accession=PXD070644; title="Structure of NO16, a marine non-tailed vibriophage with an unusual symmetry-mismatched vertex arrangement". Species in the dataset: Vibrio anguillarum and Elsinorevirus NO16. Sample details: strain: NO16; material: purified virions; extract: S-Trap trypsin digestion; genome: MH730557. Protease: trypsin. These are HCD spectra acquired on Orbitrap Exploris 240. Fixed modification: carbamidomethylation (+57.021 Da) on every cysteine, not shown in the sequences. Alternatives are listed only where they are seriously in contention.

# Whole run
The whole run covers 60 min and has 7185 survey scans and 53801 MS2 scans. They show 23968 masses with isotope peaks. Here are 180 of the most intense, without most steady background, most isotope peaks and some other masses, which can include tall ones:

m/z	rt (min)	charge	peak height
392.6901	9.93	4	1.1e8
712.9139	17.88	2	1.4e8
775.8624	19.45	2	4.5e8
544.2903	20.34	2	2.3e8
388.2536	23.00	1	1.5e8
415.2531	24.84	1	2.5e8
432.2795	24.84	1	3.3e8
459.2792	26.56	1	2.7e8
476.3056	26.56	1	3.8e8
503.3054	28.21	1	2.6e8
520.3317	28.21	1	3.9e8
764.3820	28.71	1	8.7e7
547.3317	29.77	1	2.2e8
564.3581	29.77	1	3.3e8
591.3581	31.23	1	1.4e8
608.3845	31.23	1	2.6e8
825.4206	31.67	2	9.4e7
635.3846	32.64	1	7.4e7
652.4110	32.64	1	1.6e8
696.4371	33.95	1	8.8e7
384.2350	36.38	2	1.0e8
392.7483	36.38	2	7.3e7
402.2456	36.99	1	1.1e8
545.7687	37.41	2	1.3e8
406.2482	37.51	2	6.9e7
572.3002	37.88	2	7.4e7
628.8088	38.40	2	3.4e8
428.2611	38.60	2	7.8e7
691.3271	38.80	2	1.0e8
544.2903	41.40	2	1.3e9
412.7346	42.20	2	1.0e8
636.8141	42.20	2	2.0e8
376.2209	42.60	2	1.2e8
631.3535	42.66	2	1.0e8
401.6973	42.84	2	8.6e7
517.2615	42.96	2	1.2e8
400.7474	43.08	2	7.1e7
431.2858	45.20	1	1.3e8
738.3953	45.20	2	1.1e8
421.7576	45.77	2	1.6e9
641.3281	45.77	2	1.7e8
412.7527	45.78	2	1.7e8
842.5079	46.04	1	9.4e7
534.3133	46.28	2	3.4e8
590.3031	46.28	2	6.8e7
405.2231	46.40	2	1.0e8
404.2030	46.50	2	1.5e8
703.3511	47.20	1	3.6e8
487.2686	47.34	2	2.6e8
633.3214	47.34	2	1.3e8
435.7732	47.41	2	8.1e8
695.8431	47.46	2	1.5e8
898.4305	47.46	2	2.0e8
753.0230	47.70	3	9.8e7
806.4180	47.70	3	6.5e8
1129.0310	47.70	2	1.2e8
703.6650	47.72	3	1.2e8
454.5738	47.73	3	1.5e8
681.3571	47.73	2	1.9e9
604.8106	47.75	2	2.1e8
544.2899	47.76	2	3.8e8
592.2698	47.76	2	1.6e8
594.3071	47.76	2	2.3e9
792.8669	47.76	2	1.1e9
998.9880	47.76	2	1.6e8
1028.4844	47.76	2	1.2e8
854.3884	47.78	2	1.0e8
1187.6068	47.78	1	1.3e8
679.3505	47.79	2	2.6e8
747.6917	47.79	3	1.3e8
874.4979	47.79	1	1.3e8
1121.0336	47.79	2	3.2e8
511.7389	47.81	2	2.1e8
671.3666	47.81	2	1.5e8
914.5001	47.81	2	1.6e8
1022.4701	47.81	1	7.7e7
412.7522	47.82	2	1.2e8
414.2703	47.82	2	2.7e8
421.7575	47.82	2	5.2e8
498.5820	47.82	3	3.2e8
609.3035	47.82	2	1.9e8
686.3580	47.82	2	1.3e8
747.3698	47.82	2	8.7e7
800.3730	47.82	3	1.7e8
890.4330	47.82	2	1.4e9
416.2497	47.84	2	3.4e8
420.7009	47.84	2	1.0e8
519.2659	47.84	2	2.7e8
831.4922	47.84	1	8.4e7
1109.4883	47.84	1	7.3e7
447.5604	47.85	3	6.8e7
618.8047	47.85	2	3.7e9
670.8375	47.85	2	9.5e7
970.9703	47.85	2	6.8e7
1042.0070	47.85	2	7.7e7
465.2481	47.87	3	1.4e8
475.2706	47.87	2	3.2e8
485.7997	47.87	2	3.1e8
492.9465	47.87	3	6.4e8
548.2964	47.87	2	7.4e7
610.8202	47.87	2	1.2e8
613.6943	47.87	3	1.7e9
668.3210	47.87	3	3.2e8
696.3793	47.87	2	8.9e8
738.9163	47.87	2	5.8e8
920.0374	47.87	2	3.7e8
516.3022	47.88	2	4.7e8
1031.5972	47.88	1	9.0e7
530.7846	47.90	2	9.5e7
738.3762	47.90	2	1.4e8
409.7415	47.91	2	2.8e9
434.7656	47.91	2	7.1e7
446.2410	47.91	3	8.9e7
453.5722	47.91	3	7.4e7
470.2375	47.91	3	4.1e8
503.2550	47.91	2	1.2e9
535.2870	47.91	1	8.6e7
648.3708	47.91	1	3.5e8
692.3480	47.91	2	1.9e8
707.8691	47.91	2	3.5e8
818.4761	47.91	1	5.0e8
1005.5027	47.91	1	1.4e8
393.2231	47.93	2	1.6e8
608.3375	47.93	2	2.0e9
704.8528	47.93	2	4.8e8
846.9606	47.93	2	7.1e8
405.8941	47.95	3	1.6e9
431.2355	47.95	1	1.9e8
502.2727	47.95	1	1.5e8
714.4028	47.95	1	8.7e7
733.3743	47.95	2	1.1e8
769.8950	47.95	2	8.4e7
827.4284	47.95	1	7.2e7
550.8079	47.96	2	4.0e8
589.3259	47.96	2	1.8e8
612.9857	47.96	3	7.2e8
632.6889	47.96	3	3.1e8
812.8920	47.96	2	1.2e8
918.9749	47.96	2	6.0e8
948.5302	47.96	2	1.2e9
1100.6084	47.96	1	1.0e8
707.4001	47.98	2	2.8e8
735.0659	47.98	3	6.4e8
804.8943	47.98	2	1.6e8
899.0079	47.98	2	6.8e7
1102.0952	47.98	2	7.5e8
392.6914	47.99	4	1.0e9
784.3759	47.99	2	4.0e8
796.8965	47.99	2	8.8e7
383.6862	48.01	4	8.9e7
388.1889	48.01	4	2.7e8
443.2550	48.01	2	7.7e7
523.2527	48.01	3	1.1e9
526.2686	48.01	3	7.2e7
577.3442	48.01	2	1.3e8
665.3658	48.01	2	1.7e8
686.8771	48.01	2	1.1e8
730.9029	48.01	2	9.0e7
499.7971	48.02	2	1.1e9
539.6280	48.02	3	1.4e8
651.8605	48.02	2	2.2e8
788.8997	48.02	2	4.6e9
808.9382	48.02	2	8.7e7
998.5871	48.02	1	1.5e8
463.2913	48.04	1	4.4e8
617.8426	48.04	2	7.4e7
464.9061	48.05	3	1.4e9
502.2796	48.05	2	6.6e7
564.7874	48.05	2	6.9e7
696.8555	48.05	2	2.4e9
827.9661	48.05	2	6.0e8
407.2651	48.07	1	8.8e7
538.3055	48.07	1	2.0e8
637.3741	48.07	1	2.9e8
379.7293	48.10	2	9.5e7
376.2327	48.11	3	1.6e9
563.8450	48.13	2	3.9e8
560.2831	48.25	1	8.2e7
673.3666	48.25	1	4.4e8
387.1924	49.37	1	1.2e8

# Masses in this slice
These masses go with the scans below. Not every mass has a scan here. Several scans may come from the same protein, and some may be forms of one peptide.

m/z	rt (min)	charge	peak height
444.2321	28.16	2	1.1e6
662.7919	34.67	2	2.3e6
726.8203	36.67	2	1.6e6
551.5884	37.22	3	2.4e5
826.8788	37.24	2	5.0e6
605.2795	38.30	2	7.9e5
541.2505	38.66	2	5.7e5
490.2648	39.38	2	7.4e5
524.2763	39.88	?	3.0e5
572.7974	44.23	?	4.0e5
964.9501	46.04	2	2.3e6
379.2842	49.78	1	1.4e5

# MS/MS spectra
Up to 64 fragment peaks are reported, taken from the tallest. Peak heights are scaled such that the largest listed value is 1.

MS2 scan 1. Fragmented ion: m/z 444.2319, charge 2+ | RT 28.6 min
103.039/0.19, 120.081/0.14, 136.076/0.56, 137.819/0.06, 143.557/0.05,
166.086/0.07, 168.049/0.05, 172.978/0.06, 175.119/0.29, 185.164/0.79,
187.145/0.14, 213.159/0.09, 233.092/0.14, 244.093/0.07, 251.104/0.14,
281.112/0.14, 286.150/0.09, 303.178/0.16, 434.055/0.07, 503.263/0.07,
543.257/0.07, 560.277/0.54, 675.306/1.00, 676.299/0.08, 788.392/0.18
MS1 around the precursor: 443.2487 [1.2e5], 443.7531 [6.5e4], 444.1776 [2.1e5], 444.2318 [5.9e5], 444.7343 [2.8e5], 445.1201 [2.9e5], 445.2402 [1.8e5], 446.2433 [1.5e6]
Fragment matches:
175.119  y1
185.164  a2
213.159  b2
244.093  int DGA
286.150  y3-NH3
303.178  y3
503.263  y5
543.257  y6-NH3
560.277  y6
675.306  y7
788.392  y8
Proposed peptides: {"VIDGAEGAR": "90%", "VLNEEQR": "10%"}
The fragments do not clearly separate these candidates.
Protein: Acetyltransferase component of pyruvate dehydrogenase complex (ERJ77_11750, A0A241PN44)

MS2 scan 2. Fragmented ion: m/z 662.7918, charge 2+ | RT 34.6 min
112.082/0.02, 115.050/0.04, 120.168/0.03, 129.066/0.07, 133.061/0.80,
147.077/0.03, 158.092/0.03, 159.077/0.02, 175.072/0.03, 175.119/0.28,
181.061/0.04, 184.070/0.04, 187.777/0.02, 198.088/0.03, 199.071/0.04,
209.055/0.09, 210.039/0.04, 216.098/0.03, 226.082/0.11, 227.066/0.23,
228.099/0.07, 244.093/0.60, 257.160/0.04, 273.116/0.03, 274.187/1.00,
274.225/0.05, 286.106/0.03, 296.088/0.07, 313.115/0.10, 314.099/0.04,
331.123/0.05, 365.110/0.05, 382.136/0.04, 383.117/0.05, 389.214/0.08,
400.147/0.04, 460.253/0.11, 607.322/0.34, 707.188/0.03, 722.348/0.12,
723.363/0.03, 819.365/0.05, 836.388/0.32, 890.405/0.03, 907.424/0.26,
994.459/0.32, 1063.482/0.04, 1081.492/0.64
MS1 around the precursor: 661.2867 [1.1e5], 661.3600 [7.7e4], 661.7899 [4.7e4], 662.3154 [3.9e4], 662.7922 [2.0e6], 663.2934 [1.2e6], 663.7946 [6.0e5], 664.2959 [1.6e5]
Fragment matches:
147.077  int SS-CO
158.092  y1-NH3
159.077  int SA
175.072  int SS
175.119  y1
216.098  a2
226.082  b2-H2O
227.066  b2-NH3
244.093  b2
257.160  y2-NH3
274.187  y2
313.115  b3-H2O
314.099  b3-NH3
331.123  b3
389.214  y3
400.147  b4-H2O
460.253  y4
607.322  y5
722.348  y6
819.365  y7-NH3
836.388  y7
890.405  y8-NH3
907.424  y8
994.459  y9
1063.482  y10-H2O
1081.492  y10
Proposed peptides: {"DQSSANDFADVR": "99%"}
Protein: DUF5666 domain-containing protein (EAY07_15830, A0AAW4AR97)

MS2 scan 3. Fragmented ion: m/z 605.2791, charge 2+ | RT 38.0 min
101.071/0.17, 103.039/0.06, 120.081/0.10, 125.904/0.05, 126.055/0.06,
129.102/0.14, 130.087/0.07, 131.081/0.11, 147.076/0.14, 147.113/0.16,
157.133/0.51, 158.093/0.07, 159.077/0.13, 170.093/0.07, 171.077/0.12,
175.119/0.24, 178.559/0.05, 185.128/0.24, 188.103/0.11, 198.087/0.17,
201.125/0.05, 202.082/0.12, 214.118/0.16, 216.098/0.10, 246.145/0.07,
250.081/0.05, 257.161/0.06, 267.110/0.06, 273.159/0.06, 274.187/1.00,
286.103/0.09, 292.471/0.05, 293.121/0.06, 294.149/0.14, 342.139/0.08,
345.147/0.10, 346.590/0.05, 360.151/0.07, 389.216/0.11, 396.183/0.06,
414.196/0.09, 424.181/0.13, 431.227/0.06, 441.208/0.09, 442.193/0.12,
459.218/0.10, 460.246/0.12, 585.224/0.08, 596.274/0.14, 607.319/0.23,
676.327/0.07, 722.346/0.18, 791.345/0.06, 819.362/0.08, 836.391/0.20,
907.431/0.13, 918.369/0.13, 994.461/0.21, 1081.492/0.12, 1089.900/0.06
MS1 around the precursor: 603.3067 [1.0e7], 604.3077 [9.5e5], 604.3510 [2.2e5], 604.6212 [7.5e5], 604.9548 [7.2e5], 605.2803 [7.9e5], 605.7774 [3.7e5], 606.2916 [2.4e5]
Against scan 2, the neutral mass is about 115.03 Da lighter. The peaks in common include scan 2's y3, y4, y5, y6, y7, y8, y9 and y10. Shifted by that mass: scan 2's b3 to 216.098 (b2 here).
Fragment matches:
101.071  a1
120.081  immonium F
131.081  int SA-CO
158.093  y1-NH3
159.077  int SA
175.119  y1
188.103  a2
198.087  b2-H2O
216.098  b2
257.161  y2-NH3
274.187  y2
286.103  b3-NH3
360.151  int SSAN
389.216  y3
460.246  y4
585.224  b6-H2O
596.274  p-H2O(2+)
607.319  y5
722.346  y6
819.362  y7-NH3
836.391  y7
907.431  y8
994.461  y9
1081.492  y10
Proposed peptides: {"QSSANDFADVR": "99%"}
Protein: DUF5666 domain-containing protein (EAY07_15830, A0AAW4AR97)

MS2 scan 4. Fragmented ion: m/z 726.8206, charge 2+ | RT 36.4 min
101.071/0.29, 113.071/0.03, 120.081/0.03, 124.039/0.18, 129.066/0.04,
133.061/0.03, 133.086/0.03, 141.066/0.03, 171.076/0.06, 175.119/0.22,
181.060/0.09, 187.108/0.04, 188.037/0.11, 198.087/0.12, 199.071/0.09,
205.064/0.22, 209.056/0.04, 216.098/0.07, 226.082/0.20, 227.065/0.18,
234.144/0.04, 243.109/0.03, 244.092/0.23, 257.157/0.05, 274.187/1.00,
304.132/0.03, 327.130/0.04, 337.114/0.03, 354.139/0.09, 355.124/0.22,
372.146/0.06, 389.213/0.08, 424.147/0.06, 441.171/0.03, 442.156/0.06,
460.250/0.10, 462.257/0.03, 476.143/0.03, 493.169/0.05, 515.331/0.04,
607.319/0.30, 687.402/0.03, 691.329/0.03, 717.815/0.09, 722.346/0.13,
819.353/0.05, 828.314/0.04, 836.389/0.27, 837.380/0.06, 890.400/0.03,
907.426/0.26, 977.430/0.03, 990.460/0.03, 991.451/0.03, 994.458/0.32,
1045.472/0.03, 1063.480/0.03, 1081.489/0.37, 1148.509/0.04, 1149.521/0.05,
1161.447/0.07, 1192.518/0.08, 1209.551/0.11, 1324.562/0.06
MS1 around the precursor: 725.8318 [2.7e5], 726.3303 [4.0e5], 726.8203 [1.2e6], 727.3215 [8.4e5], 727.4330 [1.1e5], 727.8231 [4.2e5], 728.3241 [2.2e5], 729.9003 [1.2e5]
Relative to scan 2, this peptide measures about 128.06 Da heavier. The peaks in common include that scan's y3, y4, y5, y6, y7, y8, y9 and y10.
Fragment matches:
101.071  a1
120.081  immonium F
175.119  y1
216.098  a2
226.082  b2-H2O
227.065  b2-NH3
244.092  b2
257.157  y2-NH3
274.187  y2
354.139  b3-H2O
355.124  b3-NH3
389.213  y3
441.171  b4-H2O
442.156  b4-NH3
460.250  y4
607.319  y5
717.815  p-H2O(2+)
722.346  y6
828.314  b8-H2O
836.389  y7
890.400  y8-NH3
907.426  y8
977.430  y9-NH3
994.458  y9
1063.480  y10-H2O
1081.489  y10
1161.447  b11-H2O
1192.518  y11-NH3
1209.551  y11
Proposed peptides: {"QDQSSANDFADVR": "99%"}
Protein: DUF5666 domain-containing protein (EAY07_15830, A0AAW4AR97)

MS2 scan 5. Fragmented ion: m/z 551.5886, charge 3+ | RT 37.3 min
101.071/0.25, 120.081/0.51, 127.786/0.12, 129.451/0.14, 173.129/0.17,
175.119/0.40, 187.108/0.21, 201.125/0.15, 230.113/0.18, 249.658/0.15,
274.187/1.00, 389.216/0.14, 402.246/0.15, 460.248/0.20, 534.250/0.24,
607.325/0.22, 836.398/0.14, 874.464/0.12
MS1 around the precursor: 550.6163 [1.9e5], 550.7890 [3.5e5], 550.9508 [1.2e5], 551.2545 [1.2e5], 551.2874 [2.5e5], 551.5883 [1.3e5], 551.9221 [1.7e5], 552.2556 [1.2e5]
Against scan 4, this peptide measures about 200.12 Da heavier. The peaks in common include scan 4's y1, y2, y3, y4, y5 and y7.
Fragment matches:
101.071  immonium Q
120.081  immonium F
173.129  a2
175.119  y1
201.125  b2
230.113  int TQ
274.187  y2
389.216  y3
460.248  y4
607.325  y5
836.398  y7
Proposed peptides: {"VTQDQSSANDFADVR": "99%"}
Protein: DUF5666 domain-containing protein (EAY07_15830, A0AAW4AR97)

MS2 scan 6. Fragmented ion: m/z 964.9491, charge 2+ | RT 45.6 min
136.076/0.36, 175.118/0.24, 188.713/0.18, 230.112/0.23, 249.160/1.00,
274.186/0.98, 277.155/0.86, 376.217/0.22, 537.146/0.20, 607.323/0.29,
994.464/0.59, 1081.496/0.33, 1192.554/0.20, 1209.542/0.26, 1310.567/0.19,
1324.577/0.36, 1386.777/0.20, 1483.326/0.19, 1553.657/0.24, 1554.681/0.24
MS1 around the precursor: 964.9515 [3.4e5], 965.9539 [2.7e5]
Relative to scan 5, this peptide measures about 276.14 Da heavier. The peaks in common include that scan's y1, y2 and y5.
Fragment matches:
136.076  immonium Y
175.118  y1
230.112  int TQ
249.160  a2
274.186  y2
277.155  b2
376.217  b3
607.323  y5
994.464  y9
1081.496  y10
1209.542  y11
1324.577  y12
1553.657  y14
Proposed peptides: {"IYVTQDQSSANDFADVR": "99%"}
Protein: DUF5666 domain-containing protein (EAY07_15830, A0AAW4AR97)

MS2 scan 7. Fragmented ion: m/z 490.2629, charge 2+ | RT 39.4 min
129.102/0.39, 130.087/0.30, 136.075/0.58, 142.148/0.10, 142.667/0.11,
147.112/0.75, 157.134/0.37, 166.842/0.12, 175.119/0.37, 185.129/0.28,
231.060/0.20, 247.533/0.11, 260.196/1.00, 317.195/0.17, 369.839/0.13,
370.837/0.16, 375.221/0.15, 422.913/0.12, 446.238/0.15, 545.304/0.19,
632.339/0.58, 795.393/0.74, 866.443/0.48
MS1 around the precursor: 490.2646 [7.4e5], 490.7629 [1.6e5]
Fragment matches:
136.075  immonium Y
157.134  a2
175.119  y1
185.129  b2
317.195  y3
446.238  y4
545.304  y5
632.339  y6
795.393  y7
866.443  y8
Proposed peptides: {"IAYSVEAAR": "99%"}
Protein: DNA-directed RNA polymerase subunit alpha (rpoA, A0A191W6H6)

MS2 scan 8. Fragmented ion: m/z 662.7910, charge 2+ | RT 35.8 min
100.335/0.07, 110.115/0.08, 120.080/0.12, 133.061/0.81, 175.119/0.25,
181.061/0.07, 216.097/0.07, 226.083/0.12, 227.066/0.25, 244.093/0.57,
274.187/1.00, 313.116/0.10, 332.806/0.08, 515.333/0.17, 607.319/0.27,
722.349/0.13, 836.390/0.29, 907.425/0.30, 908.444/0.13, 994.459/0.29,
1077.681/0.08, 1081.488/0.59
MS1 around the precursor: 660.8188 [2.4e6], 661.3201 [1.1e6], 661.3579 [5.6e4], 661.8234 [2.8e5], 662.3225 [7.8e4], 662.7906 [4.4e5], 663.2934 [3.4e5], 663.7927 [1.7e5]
Same precursor as scan 2. The peaks in common include scan 2's y1, y2, y5, y6, y7, y8, y9 and y10.
Fragment matches:
120.080  immonium F
175.119  y1
216.097  a2
226.083  b2-H2O
227.066  b2-NH3
244.093  b2
274.187  y2
313.116  b3-H2O
607.319  y5
722.349  y6
836.390  y7
907.425  y8
994.459  y9
1081.488  y10
Proposed peptides: {"DQSSANDFADVR": "99%"}
Protein: DUF5666 domain-containing protein (EAY07_15830, A0AAW4AR97)

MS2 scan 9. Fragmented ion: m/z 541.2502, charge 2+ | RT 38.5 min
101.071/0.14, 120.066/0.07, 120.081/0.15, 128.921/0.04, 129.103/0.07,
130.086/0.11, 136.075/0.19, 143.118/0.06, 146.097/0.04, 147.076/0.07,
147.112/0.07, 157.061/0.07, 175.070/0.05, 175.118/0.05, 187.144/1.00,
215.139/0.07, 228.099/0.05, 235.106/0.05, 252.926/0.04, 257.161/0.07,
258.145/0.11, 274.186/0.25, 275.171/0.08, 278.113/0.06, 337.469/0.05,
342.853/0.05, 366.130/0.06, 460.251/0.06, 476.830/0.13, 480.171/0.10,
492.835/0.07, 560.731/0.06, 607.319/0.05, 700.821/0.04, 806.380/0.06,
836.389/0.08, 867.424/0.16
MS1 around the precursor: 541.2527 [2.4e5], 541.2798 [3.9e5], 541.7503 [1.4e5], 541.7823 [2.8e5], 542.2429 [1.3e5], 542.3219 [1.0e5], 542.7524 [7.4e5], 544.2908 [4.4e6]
Against scan 3, the neutral mass is about 128.06 Da lighter. Shared peaks include scan 3's y1, y2, y4, y5 and y7.
Fragment matches:
120.081  immonium F
147.076  a2
157.061  b2-H2O
175.070  b2
175.118  y1
228.099  b3-H2O
257.161  y2-NH3
274.186  y2
460.251  y4
607.319  y5
836.389  y7
Proposed peptides: {"SSANDFADVR": "99%"}
Protein: DUF5666 domain-containing protein (EAY07_15830, A0AAW4AR97)

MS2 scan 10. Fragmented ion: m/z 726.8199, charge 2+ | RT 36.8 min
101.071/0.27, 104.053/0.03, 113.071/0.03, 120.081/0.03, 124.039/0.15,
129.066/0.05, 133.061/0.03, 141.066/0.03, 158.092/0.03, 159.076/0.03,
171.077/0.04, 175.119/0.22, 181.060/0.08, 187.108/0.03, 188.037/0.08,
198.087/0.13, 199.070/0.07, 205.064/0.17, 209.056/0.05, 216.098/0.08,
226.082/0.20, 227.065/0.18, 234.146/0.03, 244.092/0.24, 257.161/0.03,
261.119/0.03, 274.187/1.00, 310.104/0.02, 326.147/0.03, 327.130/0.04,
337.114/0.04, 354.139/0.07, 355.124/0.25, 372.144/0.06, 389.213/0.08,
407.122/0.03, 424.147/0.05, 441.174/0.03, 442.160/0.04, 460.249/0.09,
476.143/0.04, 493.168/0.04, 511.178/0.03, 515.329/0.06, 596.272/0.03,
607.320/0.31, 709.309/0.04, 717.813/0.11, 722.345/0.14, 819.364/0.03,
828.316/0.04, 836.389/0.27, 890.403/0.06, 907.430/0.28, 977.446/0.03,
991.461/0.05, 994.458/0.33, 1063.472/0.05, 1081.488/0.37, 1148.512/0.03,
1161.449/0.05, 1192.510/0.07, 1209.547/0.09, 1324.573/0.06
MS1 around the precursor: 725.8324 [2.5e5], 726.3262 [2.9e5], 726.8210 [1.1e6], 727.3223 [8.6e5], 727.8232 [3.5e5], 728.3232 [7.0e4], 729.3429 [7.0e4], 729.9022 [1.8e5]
The same precursor as scan 4 and at about the same time. The peaks in common include that scan's y4, y5, y6, y7, y8, y9, y10 and y11.
Fragment matches:
101.071  a1
120.081  immonium F
141.066  int SA-H2O
158.092  y1-NH3
159.076  int SA
175.119  y1
216.098  a2
226.082  b2-H2O
227.065  b2-NH3
244.092  b2
257.161  y2-NH3
274.187  y2
354.139  b3-H2O
355.124  b3-NH3
389.213  y3
441.174  b4-H2O
442.160  b4-NH3
460.249  y4
596.272  y11-H2O(2+)
607.320  y5
717.813  p-H2O(2+)
722.345  y6
819.364  y7-NH3
828.316  b8-H2O
836.389  y7
890.403  y8-NH3
907.430  y8
994.458  y9
1063.472  y10-H2O
1081.488  y10
1161.449  b11-H2O
1209.547  y11
1324.573  y12
Proposed peptides: {"QDQSSANDFADVR": "99%"}
Protein: DUF5666 domain-containing protein (EAY07_15830, A0AAW4AR97)

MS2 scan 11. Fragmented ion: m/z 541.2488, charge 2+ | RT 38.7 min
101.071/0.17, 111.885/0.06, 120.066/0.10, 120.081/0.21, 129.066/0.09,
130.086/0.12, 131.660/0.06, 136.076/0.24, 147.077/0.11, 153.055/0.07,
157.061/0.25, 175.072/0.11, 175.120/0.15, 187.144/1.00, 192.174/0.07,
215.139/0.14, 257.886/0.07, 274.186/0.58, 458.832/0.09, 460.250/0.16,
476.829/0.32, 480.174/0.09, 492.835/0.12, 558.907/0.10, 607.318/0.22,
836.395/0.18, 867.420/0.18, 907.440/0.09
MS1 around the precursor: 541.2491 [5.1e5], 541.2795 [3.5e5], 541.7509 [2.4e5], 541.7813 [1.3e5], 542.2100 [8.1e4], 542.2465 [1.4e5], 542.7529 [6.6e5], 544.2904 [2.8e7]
Same precursor as scan 9 and at about the same time. Recurring here: scan 9's b2, y1, y2, y4, y5 and y7.
Fragment matches:
120.081  immonium F
147.077  a2
157.061  b2-H2O
175.072  b2
175.120  y1
274.186  y2
460.250  y4
607.318  y5
836.395  y7
907.440  y8
Proposed peptides: {"SSANDFADVR": "99%"}
Protein: DUF5666 domain-containing protein (EAY07_15830, A0AAW4AR97)

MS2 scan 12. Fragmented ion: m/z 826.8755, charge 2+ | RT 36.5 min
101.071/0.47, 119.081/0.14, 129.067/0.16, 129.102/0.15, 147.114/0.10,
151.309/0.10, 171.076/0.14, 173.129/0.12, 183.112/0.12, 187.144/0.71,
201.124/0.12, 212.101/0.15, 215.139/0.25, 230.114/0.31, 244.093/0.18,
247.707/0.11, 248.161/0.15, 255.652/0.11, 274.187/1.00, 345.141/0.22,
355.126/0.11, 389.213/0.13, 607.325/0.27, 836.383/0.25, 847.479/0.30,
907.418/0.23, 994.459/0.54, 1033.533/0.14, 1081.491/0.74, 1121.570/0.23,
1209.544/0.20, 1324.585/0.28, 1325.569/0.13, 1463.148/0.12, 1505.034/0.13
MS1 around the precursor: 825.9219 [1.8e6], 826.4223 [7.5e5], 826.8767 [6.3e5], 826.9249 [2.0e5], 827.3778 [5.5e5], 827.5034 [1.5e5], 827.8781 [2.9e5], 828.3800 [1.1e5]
Same neutral mass as scan 5, at another charge. Shared peaks include that scan's b2, y2, y3, y5 and y7.
Fragment matches:
101.071  immonium Q
173.129  a2
183.112  b2-H2O
201.124  b2
212.101  int TQ-H2O
230.114  int TQ
244.093  int QD
274.187  y2
345.141  int TQD
389.213  y3
607.325  y5
836.383  y7
907.418  y8
994.459  y9
1081.491  y10
1209.544  y11
1324.585  y12
Proposed peptides: {"VTQDQSSANDFADVR": "99%"}
Protein: DUF5666 domain-containing protein (EAY07_15830, A0AAW4AR97)

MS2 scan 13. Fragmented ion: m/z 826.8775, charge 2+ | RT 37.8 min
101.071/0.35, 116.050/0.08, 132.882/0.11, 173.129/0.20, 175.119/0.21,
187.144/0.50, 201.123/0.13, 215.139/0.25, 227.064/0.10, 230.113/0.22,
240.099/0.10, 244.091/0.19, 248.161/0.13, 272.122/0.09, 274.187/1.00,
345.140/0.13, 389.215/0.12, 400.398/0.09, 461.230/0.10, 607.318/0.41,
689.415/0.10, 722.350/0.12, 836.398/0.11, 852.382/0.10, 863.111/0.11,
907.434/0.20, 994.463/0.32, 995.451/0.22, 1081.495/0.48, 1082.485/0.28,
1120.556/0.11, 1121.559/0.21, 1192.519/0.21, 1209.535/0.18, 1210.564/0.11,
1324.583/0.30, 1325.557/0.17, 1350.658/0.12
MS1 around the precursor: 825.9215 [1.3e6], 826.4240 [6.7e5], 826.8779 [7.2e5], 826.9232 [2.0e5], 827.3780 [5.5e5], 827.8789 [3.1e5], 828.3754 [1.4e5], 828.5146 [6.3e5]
Same neutral mass as scan 5, at another charge. Recurring here: that scan's b2, y1, y2, y3, y5 and y7.
Fragment matches:
101.071  immonium Q
173.129  a2
175.119  y1
201.123  b2
230.113  int TQ
274.187  y2
345.140  int TQD
389.215  y3
607.318  y5
722.350  y6
836.398  y7
907.434  y8
994.463  y9
1081.495  y10
1192.519  y11-NH3
1209.535  y11
1324.583  y12
Proposed peptides: {"VTQDQSSANDFADVR": "99%"}
Protein: DUF5666 domain-containing protein (EAY07_15830, A0AAW4AR97)

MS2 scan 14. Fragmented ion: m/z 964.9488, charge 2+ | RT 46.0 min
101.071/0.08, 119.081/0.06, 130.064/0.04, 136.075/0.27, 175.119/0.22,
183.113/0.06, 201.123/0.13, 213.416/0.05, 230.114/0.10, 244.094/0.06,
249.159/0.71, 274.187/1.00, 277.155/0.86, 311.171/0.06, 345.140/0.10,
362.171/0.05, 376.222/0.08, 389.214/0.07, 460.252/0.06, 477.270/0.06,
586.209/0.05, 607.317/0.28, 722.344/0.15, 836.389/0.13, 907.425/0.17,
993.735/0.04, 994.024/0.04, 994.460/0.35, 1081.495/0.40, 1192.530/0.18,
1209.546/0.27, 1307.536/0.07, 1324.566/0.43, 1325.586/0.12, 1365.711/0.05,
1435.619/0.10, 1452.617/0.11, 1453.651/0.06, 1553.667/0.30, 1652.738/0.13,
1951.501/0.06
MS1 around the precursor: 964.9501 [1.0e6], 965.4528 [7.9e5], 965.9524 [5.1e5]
Same precursor as scan 6 and at about the same time. Recurring here: scan 6's y1, y2, y5, y9, y10, y11, y12 and y14.
Fragment matches:
101.071  immonium Q
136.075  immonium Y
175.119  y1
183.113  int VT-H2O
201.123  int VT
230.114  int TQ
244.094  int QD
249.159  a2
274.187  y2
277.155  b2
345.140  int TQD
376.222  b3
389.214  y3
460.252  y4
477.270  b4
607.317  y5
722.344  y6
836.389  y7
907.425  y8
994.460  y9
1081.495  y10
1192.530  y11-NH3
1209.546  y11
1307.536  y12-NH3
1324.566  y12
1435.619  y13-NH3
1452.617  y13
1553.667  y14
1652.738  y15
Proposed peptides: {"IYVTQDQSSANDFADVR": "99%"}
Protein: DUF5666 domain-containing protein (EAY07_15830, A0AAW4AR97)

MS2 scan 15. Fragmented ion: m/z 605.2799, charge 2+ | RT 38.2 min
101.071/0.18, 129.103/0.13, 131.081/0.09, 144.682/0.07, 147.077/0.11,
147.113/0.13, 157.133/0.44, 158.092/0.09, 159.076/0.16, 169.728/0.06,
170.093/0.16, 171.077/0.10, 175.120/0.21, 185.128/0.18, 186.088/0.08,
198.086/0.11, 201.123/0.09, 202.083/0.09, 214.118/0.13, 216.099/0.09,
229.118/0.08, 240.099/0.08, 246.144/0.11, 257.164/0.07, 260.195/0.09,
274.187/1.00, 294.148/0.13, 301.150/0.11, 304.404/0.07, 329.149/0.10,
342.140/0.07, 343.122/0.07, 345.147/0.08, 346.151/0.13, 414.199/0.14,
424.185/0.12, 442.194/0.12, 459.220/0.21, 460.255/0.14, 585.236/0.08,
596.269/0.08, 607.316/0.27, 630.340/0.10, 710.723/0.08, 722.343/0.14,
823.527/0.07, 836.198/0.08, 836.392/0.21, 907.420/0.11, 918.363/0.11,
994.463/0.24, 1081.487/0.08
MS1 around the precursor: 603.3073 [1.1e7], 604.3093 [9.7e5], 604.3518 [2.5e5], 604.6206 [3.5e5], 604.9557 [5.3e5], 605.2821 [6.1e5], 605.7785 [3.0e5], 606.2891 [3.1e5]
Same precursor as scan 3 and at about the same time. Shared peaks include that scan's y2, y4, y5, y6, y7, y8, y9 and y10.
Fragment matches:
101.071  a1
131.081  int SA-CO
158.092  y1-NH3
159.076  int SA
175.120  y1
186.088  int AN
198.086  b2-H2O
216.099  b2
257.164  y2-NH3
274.187  y2
460.255  y4
585.236  b6-H2O
596.269  p-H2O(2+)
607.316  y5
722.343  y6
836.392  y7
907.420  y8
918.363  b9-H2O
994.463  y9
1081.487  y10
Proposed peptides: {"QSSANDFADVR": "99%"}
Protein: DUF5666 domain-containing protein (EAY07_15830, A0AAW4AR97)

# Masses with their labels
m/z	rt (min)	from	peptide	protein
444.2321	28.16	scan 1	VIDGAEGAR	Acetyltransferase component of pyruvate dehydrogenase complex (A0A241PN44)
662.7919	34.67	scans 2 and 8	DQSSANDFADVR	DUF5666 domain-containing protein (A0AAW4AR97)
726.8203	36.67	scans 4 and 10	QDQSSANDFADVR	DUF5666 domain-containing protein (A0AAW4AR97)
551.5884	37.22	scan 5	VTQDQSSANDFADVR	DUF5666 domain-containing protein (A0AAW4AR97)
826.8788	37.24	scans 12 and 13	VTQDQSSANDFADVR	DUF5666 domain-containing protein (A0AAW4AR97)
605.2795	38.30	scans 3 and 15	QSSANDFADVR	DUF5666 domain-containing protein (A0AAW4AR97)
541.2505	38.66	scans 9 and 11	SSANDFADVR	DUF5666 domain-containing protein (A0AAW4AR97)
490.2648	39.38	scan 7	IAYSVEAAR	rpoA
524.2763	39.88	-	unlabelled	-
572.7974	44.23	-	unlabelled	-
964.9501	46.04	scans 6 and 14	IYVTQDQSSANDFADVR	DUF5666 domain-containing protein (A0AAW4AR97)
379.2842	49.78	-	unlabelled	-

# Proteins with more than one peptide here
- Scans 2, 3, 4, 5, 6, 8, 9, 10, 11, 12, 13, 14 and 15: 6 peptides of DUF5666 domain-containing protein (EAY07_15830, A0AAW4AR97). These scans cover residues 158-174 of its 180 residues.